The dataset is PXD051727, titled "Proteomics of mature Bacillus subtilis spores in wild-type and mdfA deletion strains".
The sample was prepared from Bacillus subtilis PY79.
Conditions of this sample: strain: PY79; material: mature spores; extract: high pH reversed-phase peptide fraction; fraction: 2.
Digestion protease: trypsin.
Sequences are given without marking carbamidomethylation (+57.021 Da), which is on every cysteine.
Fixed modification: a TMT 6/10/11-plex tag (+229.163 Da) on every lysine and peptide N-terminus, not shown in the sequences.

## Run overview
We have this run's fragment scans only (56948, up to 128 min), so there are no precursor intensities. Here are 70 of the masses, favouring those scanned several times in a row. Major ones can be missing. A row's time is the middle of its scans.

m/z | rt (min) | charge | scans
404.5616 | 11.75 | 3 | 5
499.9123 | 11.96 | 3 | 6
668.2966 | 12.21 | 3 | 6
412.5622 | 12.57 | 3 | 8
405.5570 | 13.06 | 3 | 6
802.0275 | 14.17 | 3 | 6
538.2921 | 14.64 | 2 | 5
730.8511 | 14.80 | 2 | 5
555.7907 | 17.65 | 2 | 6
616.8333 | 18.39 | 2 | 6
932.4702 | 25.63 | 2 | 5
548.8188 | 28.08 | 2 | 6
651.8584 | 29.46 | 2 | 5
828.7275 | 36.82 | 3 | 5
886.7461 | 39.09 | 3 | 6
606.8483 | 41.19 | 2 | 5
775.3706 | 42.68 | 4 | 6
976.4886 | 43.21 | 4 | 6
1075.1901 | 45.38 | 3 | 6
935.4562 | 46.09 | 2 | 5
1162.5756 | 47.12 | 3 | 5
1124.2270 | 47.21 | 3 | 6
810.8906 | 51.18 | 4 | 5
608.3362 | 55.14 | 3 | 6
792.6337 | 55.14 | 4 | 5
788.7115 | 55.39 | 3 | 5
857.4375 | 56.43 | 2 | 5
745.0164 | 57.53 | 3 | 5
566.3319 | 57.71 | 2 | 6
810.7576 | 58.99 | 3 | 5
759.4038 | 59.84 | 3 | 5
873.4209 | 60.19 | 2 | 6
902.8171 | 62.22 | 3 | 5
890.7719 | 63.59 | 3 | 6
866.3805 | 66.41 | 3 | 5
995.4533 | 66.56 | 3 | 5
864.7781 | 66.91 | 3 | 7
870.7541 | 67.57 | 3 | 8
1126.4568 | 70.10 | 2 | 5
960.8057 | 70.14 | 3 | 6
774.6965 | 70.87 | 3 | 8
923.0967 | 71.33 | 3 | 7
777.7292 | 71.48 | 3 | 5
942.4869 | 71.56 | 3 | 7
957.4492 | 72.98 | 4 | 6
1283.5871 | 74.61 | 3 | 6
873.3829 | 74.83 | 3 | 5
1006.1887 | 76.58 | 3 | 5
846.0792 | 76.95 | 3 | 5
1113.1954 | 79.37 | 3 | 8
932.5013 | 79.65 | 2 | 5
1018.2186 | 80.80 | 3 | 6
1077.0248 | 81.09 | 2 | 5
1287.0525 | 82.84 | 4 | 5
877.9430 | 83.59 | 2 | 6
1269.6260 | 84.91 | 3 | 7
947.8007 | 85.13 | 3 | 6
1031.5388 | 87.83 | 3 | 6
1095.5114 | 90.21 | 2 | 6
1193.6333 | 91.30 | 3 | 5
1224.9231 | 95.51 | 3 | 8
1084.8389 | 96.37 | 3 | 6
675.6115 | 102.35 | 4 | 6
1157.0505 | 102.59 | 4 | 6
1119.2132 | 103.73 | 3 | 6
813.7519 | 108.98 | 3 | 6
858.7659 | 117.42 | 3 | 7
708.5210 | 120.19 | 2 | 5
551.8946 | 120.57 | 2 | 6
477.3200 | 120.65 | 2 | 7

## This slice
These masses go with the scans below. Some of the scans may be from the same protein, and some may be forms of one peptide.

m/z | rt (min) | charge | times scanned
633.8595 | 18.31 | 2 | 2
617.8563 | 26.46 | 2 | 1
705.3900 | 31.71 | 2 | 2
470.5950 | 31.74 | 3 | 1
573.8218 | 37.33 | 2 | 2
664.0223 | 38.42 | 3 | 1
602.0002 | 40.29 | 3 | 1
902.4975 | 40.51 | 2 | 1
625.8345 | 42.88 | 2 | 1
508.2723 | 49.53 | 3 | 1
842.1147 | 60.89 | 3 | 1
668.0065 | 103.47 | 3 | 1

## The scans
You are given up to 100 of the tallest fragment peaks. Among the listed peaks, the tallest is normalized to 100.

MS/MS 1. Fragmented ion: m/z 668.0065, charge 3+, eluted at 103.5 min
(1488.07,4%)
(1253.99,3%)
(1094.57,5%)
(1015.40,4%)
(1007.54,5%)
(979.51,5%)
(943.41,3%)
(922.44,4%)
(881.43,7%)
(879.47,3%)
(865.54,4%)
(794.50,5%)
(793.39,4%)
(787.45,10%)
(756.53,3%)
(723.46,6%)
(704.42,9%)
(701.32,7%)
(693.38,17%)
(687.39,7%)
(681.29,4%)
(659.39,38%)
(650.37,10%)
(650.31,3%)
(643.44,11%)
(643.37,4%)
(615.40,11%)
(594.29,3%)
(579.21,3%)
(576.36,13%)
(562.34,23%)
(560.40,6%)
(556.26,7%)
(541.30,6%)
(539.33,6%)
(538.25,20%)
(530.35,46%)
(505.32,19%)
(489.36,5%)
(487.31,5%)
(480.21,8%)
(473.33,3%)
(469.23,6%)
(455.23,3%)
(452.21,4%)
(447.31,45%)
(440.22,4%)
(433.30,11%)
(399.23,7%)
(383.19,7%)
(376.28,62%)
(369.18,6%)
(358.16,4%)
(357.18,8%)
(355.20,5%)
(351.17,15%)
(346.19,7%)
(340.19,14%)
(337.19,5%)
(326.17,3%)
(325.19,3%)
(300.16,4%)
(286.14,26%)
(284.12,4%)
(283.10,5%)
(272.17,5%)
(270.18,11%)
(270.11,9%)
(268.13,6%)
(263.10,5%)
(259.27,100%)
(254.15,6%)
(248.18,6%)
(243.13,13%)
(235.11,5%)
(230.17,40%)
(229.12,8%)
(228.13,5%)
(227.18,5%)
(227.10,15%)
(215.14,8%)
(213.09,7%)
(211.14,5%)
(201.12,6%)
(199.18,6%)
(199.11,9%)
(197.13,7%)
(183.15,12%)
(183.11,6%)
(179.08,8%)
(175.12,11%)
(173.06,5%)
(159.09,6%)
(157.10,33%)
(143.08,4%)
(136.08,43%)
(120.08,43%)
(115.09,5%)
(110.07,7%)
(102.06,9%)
Assignment: no confident match

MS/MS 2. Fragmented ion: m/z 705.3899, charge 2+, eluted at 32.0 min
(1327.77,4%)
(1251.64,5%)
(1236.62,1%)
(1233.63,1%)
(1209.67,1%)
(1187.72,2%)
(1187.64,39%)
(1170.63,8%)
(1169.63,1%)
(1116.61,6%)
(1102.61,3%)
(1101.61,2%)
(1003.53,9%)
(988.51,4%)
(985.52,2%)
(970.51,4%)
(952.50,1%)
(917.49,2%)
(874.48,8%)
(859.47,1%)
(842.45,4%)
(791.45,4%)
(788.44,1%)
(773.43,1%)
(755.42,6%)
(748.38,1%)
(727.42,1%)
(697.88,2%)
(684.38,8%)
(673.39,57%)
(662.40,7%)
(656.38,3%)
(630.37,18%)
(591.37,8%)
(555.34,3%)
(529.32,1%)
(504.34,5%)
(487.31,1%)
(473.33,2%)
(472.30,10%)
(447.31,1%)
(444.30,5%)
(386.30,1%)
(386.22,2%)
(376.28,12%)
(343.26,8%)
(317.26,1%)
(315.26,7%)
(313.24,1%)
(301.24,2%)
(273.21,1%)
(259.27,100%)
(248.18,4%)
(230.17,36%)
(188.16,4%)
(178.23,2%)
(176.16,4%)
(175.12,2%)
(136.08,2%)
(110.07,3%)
Assignment: LEM(ox)EASQK (99%)
Protein: Protein GrpE (grpE, P15874)
Fragment matches: cleaved tag 230.17, a1 315.26, b1 343.26, y1 376.28, a2 444.30, b2 472.30, y2-NH3 487.31, y2 504.34, b3-CH4SO 555.34, y3 591.37, y4 662.40, p-CH4SO 2+ 673.39, b4-CH4SO 684.38, b4 748.38, b5-CH4SO 755.42, y5-H2O 773.43, y5 791.45, b6-CH4SO 842.45, y6-CH4SO 874.48, b7-CH4SO 970.51, y7-CH4SO 1003.53

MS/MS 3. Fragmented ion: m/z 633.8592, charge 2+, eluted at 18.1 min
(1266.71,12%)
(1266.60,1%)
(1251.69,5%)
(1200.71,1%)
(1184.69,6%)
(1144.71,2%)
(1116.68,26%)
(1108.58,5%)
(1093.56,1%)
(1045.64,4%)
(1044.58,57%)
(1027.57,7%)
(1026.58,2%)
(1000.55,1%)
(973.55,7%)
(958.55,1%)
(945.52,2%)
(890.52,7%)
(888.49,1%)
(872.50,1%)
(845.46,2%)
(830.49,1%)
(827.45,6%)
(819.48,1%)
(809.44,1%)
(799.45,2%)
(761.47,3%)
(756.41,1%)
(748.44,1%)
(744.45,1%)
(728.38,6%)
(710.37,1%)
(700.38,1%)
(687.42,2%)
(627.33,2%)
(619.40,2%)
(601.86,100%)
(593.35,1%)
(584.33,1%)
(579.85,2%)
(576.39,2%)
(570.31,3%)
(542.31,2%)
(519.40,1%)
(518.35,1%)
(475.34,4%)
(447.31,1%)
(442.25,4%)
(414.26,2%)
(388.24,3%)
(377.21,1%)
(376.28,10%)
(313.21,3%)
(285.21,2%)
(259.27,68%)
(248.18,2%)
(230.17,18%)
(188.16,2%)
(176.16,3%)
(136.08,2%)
Assignment: M(ox)EQGTVK (90%)
Protein: Cold shock protein CspC (cspC, P39158)
Fragment matches: cleaved tag 230.17, y1 376.28, b1 377.21, b2-CH4SO 442.25, y2 475.34, b3-CH4SO 570.31, y3 576.39, p-CH4SO 2+ 601.86, b4-CH4SO 627.33, b5-CH4SO 728.38, y5-NH3 744.45, y5 761.47, b6-CH4SO 827.45, y6-H2O 872.50, y6 890.52, p 1266.71

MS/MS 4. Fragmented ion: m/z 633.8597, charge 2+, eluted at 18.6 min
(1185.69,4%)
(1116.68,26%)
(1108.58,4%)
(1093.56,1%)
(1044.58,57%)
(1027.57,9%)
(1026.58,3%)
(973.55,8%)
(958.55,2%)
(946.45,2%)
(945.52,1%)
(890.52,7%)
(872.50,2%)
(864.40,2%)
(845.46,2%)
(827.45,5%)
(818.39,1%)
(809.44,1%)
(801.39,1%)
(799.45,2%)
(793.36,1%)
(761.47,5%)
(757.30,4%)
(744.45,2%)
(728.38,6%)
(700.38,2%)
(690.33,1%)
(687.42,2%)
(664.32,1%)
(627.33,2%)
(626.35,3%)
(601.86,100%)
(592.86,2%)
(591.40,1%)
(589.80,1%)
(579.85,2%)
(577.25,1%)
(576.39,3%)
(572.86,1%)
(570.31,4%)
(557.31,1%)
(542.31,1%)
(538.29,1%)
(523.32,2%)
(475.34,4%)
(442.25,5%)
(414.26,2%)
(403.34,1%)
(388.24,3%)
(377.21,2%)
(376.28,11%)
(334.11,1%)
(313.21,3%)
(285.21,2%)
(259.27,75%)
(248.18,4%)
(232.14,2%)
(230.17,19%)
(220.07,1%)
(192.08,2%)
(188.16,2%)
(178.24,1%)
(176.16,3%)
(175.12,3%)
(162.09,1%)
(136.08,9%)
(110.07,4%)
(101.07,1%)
The same precursor as scan 3. Shared peaks include scan 3's b1, y1, y2, y3, y5 and y6.
Assignment: M(ox)EQGTVK (90%)
Protein: Cold shock protein CspC (cspC, P39158)
Fragment matches: imm(Q) 101.07, cleaved tag 230.17, y1 376.28, b1 377.21, b2-CH4SO 442.25, y2 475.34, b3-CH4SO 570.31, y3 576.39, p-CH4SO 2+ 601.86, b4-CH4SO 627.33, b5-CH4SO 728.38, y5-NH3 744.45, y5 761.47, b6-CH4SO 827.45, y6-H2O 872.50, y6 890.52

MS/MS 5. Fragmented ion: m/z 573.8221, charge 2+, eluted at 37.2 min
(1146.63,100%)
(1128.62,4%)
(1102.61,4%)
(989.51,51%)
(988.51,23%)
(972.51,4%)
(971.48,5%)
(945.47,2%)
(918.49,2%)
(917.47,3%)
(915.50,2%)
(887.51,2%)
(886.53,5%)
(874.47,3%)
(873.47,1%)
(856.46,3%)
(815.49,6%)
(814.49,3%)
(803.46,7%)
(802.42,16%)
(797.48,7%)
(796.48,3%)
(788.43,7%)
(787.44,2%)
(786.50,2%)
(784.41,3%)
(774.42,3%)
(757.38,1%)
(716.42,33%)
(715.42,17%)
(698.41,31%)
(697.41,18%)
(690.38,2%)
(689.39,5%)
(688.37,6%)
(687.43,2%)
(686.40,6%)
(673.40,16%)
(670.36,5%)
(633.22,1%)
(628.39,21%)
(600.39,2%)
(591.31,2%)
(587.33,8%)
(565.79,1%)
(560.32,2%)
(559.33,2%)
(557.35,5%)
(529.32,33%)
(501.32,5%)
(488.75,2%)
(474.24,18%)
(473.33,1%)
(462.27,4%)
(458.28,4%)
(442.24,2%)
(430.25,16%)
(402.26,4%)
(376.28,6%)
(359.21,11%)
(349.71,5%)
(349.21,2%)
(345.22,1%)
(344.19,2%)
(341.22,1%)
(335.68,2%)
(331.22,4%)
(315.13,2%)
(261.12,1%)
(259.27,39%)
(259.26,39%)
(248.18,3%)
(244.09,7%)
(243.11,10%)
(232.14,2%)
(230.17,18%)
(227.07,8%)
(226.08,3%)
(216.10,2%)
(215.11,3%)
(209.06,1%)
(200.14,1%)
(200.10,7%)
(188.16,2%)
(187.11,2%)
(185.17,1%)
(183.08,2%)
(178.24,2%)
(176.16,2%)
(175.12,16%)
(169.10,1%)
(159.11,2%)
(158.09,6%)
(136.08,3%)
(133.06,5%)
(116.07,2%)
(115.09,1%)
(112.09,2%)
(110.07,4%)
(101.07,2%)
Assignment: EDITNIGR (99%)
Protein: ATP-dependent RNA helicase DbpA (dbpA, P42305)
Fragment matches: imm(R-NH3) 112.09, y1-NH3 158.09, y1 175.12, y2-NH3 215.11, cleaved tag 230.17, y2 232.14, a1 331.22, y3 345.22, b1 359.21, y4-NH3 442.24, b2 474.24, a3 559.33, y5 560.32, b3 587.33, b4-H2O 670.36, y6 673.40, b4 688.37, a5 774.42, b5-H2O 784.41, y7 788.43, b5 802.42, a6 887.51, b6 915.50, p 1146.63

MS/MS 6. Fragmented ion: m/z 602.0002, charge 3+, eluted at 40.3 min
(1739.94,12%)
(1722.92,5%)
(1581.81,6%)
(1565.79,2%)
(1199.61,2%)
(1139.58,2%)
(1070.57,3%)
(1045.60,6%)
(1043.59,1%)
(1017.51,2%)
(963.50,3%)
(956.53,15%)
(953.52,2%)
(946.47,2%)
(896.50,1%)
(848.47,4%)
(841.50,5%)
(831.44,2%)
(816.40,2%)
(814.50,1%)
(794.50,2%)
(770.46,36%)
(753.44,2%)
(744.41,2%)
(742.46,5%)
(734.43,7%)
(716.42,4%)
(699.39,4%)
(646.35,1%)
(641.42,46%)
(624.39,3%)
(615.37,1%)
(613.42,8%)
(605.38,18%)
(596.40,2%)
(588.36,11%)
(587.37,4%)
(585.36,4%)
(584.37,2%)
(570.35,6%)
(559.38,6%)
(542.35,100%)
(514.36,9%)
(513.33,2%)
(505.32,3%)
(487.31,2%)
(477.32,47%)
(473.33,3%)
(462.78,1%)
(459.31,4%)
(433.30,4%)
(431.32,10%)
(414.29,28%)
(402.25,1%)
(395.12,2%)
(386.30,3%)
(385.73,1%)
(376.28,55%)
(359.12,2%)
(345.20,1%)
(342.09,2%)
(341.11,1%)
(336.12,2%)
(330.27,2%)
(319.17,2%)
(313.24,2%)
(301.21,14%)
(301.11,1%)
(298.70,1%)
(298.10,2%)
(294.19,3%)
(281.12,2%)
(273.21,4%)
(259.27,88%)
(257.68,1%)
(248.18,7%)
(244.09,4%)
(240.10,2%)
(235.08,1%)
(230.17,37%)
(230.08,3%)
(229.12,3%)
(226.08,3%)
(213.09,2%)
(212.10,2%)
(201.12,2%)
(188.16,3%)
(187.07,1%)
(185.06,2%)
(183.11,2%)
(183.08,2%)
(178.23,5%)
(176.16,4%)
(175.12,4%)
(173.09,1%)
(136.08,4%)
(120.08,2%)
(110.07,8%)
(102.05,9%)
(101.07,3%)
Assignment: ALQVEADNEQTK (99%)
Protein: Protein GrpE (grpE, P15874)
Fragment matches: imm(Q) 101.07, imm(E) 102.05, internal AD 187.07, internal VE-CO 201.12, internal NE-H2O 226.08, internal VE 229.12, internal DN 230.08, cleaved tag 230.17, internal NE 244.09, a1 273.21, y3-H2O 2+ 294.19, internal ADN 301.11, b1 301.21, internal DNE-H2O 341.11, internal DNE 359.12, y1 376.28, a2 386.30, b2 414.29, y2-H2O 459.31, y2 477.32, a3 514.36, b3 542.35, y3-H2O 587.37, y3-NH3 588.36, y3 605.38, a4 613.42, b4-NH3 624.39, b4 641.42, y4-H2O 716.42, y4 734.43, a5 742.46, b5-NH3 753.44, b5 770.46, y5-NH3 831.44, b6 841.50, y5 848.47, y6-NH3 946.47, b7 956.53, y6 963.50, y7-NH3 1017.51, b8 1070.57, b9 1199.61

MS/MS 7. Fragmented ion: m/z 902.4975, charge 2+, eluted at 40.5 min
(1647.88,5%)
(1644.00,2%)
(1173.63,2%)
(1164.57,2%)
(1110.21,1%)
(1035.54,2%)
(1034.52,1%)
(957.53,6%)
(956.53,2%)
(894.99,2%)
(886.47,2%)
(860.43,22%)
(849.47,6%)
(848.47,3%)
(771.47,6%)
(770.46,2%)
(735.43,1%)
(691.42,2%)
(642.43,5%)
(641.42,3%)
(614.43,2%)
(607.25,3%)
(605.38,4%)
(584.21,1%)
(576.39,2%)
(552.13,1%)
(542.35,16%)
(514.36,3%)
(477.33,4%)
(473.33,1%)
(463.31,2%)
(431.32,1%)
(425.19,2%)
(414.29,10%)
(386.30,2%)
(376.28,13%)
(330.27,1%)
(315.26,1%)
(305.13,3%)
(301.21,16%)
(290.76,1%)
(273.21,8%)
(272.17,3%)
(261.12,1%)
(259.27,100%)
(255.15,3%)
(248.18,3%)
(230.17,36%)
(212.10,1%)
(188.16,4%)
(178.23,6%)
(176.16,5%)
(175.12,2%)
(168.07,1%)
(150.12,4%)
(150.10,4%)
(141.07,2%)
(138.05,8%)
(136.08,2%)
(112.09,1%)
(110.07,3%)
Same neutral mass as scan 6, at another charge and at about the same time. Shared peaks include scan 6's b3, b4, b5, b7, y1, y2, y3 and y5.
Assignment: ALQVEADNEQTK (99%)
Protein: Protein GrpE (grpE, P15874)
Fragment matches: cleaved tag 230.17, a1 273.21, b1 301.21, y1 376.28, a2 386.30, b2 414.29, y2 477.33, a3 514.36, b3 542.35, y3 605.38, b4 641.42, b5 770.46, y5 848.47, b7 956.53

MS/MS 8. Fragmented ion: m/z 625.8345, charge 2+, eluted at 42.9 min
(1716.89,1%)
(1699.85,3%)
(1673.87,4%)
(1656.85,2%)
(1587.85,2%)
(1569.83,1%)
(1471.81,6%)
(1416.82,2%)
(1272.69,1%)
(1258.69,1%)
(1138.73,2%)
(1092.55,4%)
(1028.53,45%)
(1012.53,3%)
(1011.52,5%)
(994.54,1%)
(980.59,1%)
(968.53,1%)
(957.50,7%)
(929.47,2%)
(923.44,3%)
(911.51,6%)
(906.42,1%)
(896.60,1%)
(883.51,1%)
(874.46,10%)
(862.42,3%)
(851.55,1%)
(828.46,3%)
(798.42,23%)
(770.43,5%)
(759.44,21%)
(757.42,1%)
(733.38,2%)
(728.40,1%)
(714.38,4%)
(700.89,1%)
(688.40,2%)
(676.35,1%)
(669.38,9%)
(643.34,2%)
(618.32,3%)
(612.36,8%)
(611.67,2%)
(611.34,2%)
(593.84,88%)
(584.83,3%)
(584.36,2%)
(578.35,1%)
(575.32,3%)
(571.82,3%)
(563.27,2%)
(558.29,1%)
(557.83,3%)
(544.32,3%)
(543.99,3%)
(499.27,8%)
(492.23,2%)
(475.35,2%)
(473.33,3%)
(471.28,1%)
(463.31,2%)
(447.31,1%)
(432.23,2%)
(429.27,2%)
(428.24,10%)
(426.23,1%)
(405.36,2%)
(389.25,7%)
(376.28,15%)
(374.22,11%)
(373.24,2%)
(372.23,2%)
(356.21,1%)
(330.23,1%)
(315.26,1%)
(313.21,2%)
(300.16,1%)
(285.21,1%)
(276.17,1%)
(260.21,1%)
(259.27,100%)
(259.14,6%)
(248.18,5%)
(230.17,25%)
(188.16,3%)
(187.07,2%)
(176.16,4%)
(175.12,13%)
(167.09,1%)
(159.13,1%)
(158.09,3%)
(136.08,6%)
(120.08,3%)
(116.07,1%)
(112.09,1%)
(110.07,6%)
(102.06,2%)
Assignment: M(ox)DAIGELTR (90%)
Protein: DNA helicase IV (helD, O32215)
Fragment matches: imm(E) 102.06, imm(R-NH3) 112.09, y1-NH3 158.09, y1 175.12, cleaved tag 230.17, y2-NH3 259.14, y2 276.17, y3-NH3 372.23, y3 389.25, b2-CH4SO 428.24, b2 492.23, b3-CH4SO 499.27, y5-NH3 558.29, b3 563.27, y5 575.32, p-CH4SO 2+ 593.84, b4-CH4SO 612.36, b5-CH4SO 669.38, b4 676.35, y6 688.40, b5 733.38, y7 759.44, b6-CH4SO 798.42, b6 862.42, y8 874.46, b7-CH4SO 911.51, b7-H2O 957.50

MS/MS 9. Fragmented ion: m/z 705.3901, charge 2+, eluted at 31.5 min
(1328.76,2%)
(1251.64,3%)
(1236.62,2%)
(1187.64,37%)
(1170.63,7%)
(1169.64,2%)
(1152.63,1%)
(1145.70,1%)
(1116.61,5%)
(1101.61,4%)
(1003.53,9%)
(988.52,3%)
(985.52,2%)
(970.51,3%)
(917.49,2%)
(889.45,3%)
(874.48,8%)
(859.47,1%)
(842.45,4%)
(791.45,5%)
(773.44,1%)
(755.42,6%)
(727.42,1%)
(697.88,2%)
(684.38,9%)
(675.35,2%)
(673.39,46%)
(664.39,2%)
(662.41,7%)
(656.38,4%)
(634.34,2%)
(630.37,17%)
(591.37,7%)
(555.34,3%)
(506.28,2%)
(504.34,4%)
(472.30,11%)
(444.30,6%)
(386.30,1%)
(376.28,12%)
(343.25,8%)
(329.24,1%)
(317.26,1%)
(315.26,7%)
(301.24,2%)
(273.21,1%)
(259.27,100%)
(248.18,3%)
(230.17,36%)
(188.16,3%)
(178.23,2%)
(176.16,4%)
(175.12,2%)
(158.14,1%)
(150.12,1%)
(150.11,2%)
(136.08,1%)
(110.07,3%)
Same precursor as scan 2. The peaks in common include that scan's b1, b2, y1, y2, y3, y4 and y5.
Assignment: LEM(ox)EASQK (99%)
Protein: Protein GrpE (grpE, P15874)
Fragment matches: cleaved tag 230.17, a1 315.26, b1 343.25, y1 376.28, a2 444.30, b2 472.30, y2 504.34, b3-CH4SO 555.34, y3 591.37, y4 662.41, p-CH4SO 2+ 673.39, b4-CH4SO 684.38, b5-CH4SO 755.42, y5-H2O 773.44, y5 791.45, b6-CH4SO 842.45, y6-CH4SO 874.48, b7-CH4SO 970.51, y7-CH4SO 1003.53

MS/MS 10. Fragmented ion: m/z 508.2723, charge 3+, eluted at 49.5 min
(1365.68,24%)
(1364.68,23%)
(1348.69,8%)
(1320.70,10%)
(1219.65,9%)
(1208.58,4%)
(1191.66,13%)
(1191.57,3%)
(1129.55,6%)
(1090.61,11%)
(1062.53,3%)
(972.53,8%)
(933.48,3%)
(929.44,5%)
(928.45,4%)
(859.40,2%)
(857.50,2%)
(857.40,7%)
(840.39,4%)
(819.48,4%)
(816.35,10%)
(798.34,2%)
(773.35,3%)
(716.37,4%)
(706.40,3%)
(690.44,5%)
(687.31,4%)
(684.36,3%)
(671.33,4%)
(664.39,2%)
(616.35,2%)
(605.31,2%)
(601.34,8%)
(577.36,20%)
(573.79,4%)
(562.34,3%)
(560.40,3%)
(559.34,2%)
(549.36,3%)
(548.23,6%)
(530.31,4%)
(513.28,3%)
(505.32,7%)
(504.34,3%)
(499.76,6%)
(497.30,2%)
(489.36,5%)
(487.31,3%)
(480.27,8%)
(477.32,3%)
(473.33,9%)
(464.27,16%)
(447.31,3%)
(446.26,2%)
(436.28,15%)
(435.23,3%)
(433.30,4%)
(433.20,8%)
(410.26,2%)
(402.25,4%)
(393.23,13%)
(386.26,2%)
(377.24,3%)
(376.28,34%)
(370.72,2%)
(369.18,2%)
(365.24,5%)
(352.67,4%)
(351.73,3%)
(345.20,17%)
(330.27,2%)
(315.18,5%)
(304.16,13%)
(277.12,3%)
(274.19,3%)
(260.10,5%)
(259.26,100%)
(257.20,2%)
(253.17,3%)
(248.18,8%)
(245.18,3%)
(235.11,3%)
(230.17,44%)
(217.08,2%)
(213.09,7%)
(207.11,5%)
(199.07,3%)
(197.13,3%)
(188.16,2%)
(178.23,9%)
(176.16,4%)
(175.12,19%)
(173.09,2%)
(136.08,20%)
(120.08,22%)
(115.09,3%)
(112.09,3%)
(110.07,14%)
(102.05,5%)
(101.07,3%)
Assignment: FSLIERDEER (99%)
Protein: UvrABC system protein C (uvrC, P14951)
Fragment matches: imm(E) 102.05, imm(R-NH3) 112.09, imm(F) 120.08, y1 175.12, cleaved tag 230.17, y2 304.16, y5 2+ 352.67, b1 377.24, y3 433.20, a2 436.28, b2-H2O 446.26, b2 464.27, y4 548.23, a3 549.36, b3-H2O 559.34, y9 2+ 573.79, b3 577.36, y5-NH3 687.31, b4 690.44, y6-NH3 816.35, b5 819.48, y7-H2O 928.45, y7-NH3 929.44, b7 1090.61, y9-NH3 1129.55, a8 1191.66, b8 1219.65, a9 1320.70, b9 1348.69

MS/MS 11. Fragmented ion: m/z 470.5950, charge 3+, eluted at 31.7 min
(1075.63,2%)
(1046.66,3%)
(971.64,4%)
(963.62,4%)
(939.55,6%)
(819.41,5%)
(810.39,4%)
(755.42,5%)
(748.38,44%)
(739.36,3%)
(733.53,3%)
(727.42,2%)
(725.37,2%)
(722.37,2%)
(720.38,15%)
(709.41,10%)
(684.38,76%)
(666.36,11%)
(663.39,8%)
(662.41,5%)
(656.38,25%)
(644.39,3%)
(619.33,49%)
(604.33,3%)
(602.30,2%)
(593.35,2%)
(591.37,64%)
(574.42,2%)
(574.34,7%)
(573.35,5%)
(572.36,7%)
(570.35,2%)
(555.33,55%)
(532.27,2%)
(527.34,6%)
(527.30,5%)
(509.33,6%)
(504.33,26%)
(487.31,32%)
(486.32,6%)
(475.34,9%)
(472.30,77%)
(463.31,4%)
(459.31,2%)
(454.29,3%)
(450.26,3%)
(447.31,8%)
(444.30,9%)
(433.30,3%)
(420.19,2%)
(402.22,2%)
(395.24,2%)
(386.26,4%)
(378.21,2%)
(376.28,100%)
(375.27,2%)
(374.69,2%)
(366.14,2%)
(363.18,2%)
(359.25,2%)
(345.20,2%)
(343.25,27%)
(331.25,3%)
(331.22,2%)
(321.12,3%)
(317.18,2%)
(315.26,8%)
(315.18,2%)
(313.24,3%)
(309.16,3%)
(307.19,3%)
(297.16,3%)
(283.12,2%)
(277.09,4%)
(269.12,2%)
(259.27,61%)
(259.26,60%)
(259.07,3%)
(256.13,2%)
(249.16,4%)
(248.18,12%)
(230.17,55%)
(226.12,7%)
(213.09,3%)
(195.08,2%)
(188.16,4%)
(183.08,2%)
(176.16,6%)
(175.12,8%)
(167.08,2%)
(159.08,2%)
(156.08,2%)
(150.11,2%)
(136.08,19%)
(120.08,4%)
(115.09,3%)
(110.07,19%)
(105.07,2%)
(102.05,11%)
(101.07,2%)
The same neutral mass as scan 2, at another charge and at about the same time. Recurring here: scan 2's b1, b2, b4, y1, y2, y3 and y4.
Assignment: LEM(ox)EASQK (99%)
Protein: Protein GrpE (grpE, P15874)
Fragment matches: imm(Q) 101.07, imm(E) 102.05, internal AS 159.08, cleaved tag 230.17, internal EM(ox)-H2O 259.07, internal EM(ox) 277.09, a1 315.26, b1 343.25, y1-NH3 359.25, y1 376.28, a2 444.30, b2-H2O 454.29, b2 472.30, y2-H2O 486.32, y2-NH3 487.31, y2 504.33, b3-CH4SO 555.33, y3-H2O 573.35, y3-NH3 574.34, y3 591.37, b3 619.33, y4-H2O 644.39, y4 662.41, b4-CH4SO 684.38, a4 720.38, b4 748.38, b5-CH4SO 755.42, b5 819.41

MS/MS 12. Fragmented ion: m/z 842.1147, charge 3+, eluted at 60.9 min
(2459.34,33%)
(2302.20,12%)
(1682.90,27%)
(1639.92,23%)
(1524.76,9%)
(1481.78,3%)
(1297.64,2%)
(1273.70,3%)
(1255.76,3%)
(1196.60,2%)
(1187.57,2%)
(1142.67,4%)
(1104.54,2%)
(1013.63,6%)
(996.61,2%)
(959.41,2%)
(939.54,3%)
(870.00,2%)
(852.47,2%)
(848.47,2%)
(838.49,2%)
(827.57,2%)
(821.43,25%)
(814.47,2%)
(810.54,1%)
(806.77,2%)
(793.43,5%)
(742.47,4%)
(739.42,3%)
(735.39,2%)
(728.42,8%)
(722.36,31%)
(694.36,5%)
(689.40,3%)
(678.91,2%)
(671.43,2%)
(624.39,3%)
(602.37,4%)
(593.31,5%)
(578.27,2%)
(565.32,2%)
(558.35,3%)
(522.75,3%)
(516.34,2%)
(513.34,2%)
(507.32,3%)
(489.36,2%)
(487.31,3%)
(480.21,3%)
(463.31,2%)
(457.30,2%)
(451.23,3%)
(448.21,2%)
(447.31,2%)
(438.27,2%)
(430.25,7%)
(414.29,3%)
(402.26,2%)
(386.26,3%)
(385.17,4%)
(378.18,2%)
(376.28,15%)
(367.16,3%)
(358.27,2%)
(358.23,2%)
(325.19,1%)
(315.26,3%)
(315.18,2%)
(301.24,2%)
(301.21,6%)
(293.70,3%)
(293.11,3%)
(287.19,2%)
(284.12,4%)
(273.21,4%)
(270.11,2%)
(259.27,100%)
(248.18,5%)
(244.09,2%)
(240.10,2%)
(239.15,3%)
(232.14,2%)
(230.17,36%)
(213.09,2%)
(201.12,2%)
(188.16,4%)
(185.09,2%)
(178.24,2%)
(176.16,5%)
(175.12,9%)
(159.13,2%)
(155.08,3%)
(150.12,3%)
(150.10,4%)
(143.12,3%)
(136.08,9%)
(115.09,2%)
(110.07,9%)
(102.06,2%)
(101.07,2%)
Assignment: AEYEVPGETIEGEM(ox)VLKR (90%)
Protein: DNA helicase IV (helD, O32215)
Fragment matches: imm(E) 102.06, imm(Y) 136.08, y1 175.12, cleaved tag 230.17, a1 273.21, b1 301.21, a2 402.26, b2 430.25, a3 565.32, b3 593.31, a4 694.36, b4 722.36, a5 793.43, b5 821.43, y5-CH4SO 827.57, y13 2+ 852.47, y7-CH4SO 1013.63, b8 1104.54, y8-CH4SO 1142.67, b9-H2O 1187.57, y9-CH4SO 1255.76, y13-CH4SO 1639.92

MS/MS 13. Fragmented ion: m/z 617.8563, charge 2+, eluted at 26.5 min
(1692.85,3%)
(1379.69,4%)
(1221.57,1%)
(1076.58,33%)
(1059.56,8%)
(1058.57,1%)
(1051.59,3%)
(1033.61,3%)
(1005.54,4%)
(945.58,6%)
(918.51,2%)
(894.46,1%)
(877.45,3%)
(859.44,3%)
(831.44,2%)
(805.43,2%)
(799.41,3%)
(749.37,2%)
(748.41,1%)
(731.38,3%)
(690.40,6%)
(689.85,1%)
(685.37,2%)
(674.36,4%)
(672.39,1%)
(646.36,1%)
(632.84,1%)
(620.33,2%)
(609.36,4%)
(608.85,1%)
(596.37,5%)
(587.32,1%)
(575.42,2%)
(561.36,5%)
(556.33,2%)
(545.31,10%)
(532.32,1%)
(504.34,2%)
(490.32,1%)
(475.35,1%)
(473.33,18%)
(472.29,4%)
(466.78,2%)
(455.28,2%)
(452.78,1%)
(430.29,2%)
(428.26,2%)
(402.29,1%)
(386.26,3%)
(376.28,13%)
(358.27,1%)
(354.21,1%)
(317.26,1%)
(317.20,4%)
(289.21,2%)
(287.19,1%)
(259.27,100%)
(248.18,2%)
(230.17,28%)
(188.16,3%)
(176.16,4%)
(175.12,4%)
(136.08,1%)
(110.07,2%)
Assignment: SLDEGQK (99%)
Protein: Cold shock protein CspC (cspC, P39158)
Fragment matches: cleaved tag 230.17, a1 289.21, b1 317.20, y1-H2O 358.27, y1 376.28, a2 402.29, b2 430.29, y2 504.34, b3 545.31, y3 561.36, p-H2O 2+ 608.85, a4 646.36, y4-H2O 672.39, b4 674.36, y4 690.40, b5 731.38, y5 805.43, a6 831.44, b6 859.44, y6 918.51

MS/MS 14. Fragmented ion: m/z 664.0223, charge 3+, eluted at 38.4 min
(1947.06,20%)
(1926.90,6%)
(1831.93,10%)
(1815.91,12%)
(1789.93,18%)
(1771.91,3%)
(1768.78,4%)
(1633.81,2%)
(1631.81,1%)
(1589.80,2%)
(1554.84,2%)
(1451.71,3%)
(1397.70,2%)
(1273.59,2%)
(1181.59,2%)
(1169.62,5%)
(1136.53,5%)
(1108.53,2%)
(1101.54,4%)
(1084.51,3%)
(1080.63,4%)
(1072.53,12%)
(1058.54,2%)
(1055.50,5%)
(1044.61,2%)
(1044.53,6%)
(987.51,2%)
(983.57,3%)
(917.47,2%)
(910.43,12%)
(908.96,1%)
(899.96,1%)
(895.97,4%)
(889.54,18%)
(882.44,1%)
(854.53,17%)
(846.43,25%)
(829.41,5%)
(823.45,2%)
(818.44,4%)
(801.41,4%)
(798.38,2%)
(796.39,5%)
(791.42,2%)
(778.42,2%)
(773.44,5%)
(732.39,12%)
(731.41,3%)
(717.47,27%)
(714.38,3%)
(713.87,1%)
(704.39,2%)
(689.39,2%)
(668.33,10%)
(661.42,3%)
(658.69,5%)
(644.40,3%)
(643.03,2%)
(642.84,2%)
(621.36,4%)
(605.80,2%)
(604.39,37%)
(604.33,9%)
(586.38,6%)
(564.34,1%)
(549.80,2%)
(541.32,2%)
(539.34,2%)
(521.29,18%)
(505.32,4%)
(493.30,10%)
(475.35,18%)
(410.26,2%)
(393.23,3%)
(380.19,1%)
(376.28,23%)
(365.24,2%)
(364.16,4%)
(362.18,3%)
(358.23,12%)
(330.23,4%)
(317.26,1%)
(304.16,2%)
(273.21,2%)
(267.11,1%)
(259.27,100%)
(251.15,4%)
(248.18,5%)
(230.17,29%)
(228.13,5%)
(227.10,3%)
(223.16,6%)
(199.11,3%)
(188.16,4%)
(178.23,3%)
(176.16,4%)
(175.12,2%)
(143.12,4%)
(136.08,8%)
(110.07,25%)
Assignment: QYM(ox)QNPEHIEVK (99%)
Protein: ATP-dependent RNA helicase DbpA (dbpA, P42305)
Fragment matches: imm(H) 110.07, imm(Y) 136.08, cleaved tag 230.17, a1 330.23, b1 358.23, internal EHI-H2O 362.18, internal PEH 364.16, y1 376.28, internal EHI 380.19, y2 475.35, a2 493.30, b2 521.29, y3-H2O 586.38, b3-CH4SO 604.33, y3 604.39, b3 668.33, y4 717.47, b4-CH4SO 732.39, b4 796.39, b5-CH4SO 846.43, y5 854.53, a5 882.44, b5 910.43, y6 983.57, b7-CH4SO 1072.53, y7 1080.63, a7 1108.53, b7 1136.53, b8 1273.59, b10-CH4SO 1451.71

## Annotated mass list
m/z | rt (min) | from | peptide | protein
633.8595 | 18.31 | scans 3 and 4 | M(ox)EQGTVK | cspC
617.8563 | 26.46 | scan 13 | SLDEGQK | cspC
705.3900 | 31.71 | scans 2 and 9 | LEM(ox)EASQK | grpE
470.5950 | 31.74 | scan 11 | LEM(ox)EASQK | grpE
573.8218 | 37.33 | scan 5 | EDITNIGR | dbpA
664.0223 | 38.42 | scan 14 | QYM(ox)QNPEHIEVK | dbpA
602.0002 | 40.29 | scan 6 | ALQVEADNEQTK | grpE
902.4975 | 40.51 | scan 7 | ALQVEADNEQTK | grpE
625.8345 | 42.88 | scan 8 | M(ox)DAIGELTR | helD
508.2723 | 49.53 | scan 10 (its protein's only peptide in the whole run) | FSLIERDEER | uvrC (rests on one peptide)
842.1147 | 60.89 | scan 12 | AEYEVPGETIEGEM(ox)VLKR | helD
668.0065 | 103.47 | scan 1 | unassigned | -

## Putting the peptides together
- Scans 2, 6, 7, 9 and 11: 2 peptides of Protein GrpE (grpE, P15874). These scans cover residues 72-79 and 99-110 of its 187 residues.
- Scans 3, 4 and 13: 2 peptides of Cold shock protein CspC (cspC, P39158). These scans cover residues 1-7 and 40-46 of its 66 residues.
- Scans 5 and 14: 2 peptides of ATP-dependent RNA helicase DbpA (dbpA, P42305). These scans cover residues 88-95 and 195-206 of its 479 residues.
- Scans 8 and 12: 2 peptides of DNA helicase IV (helD, O32215). These scans cover residues 153-170 and 500-508 of its 774 residues.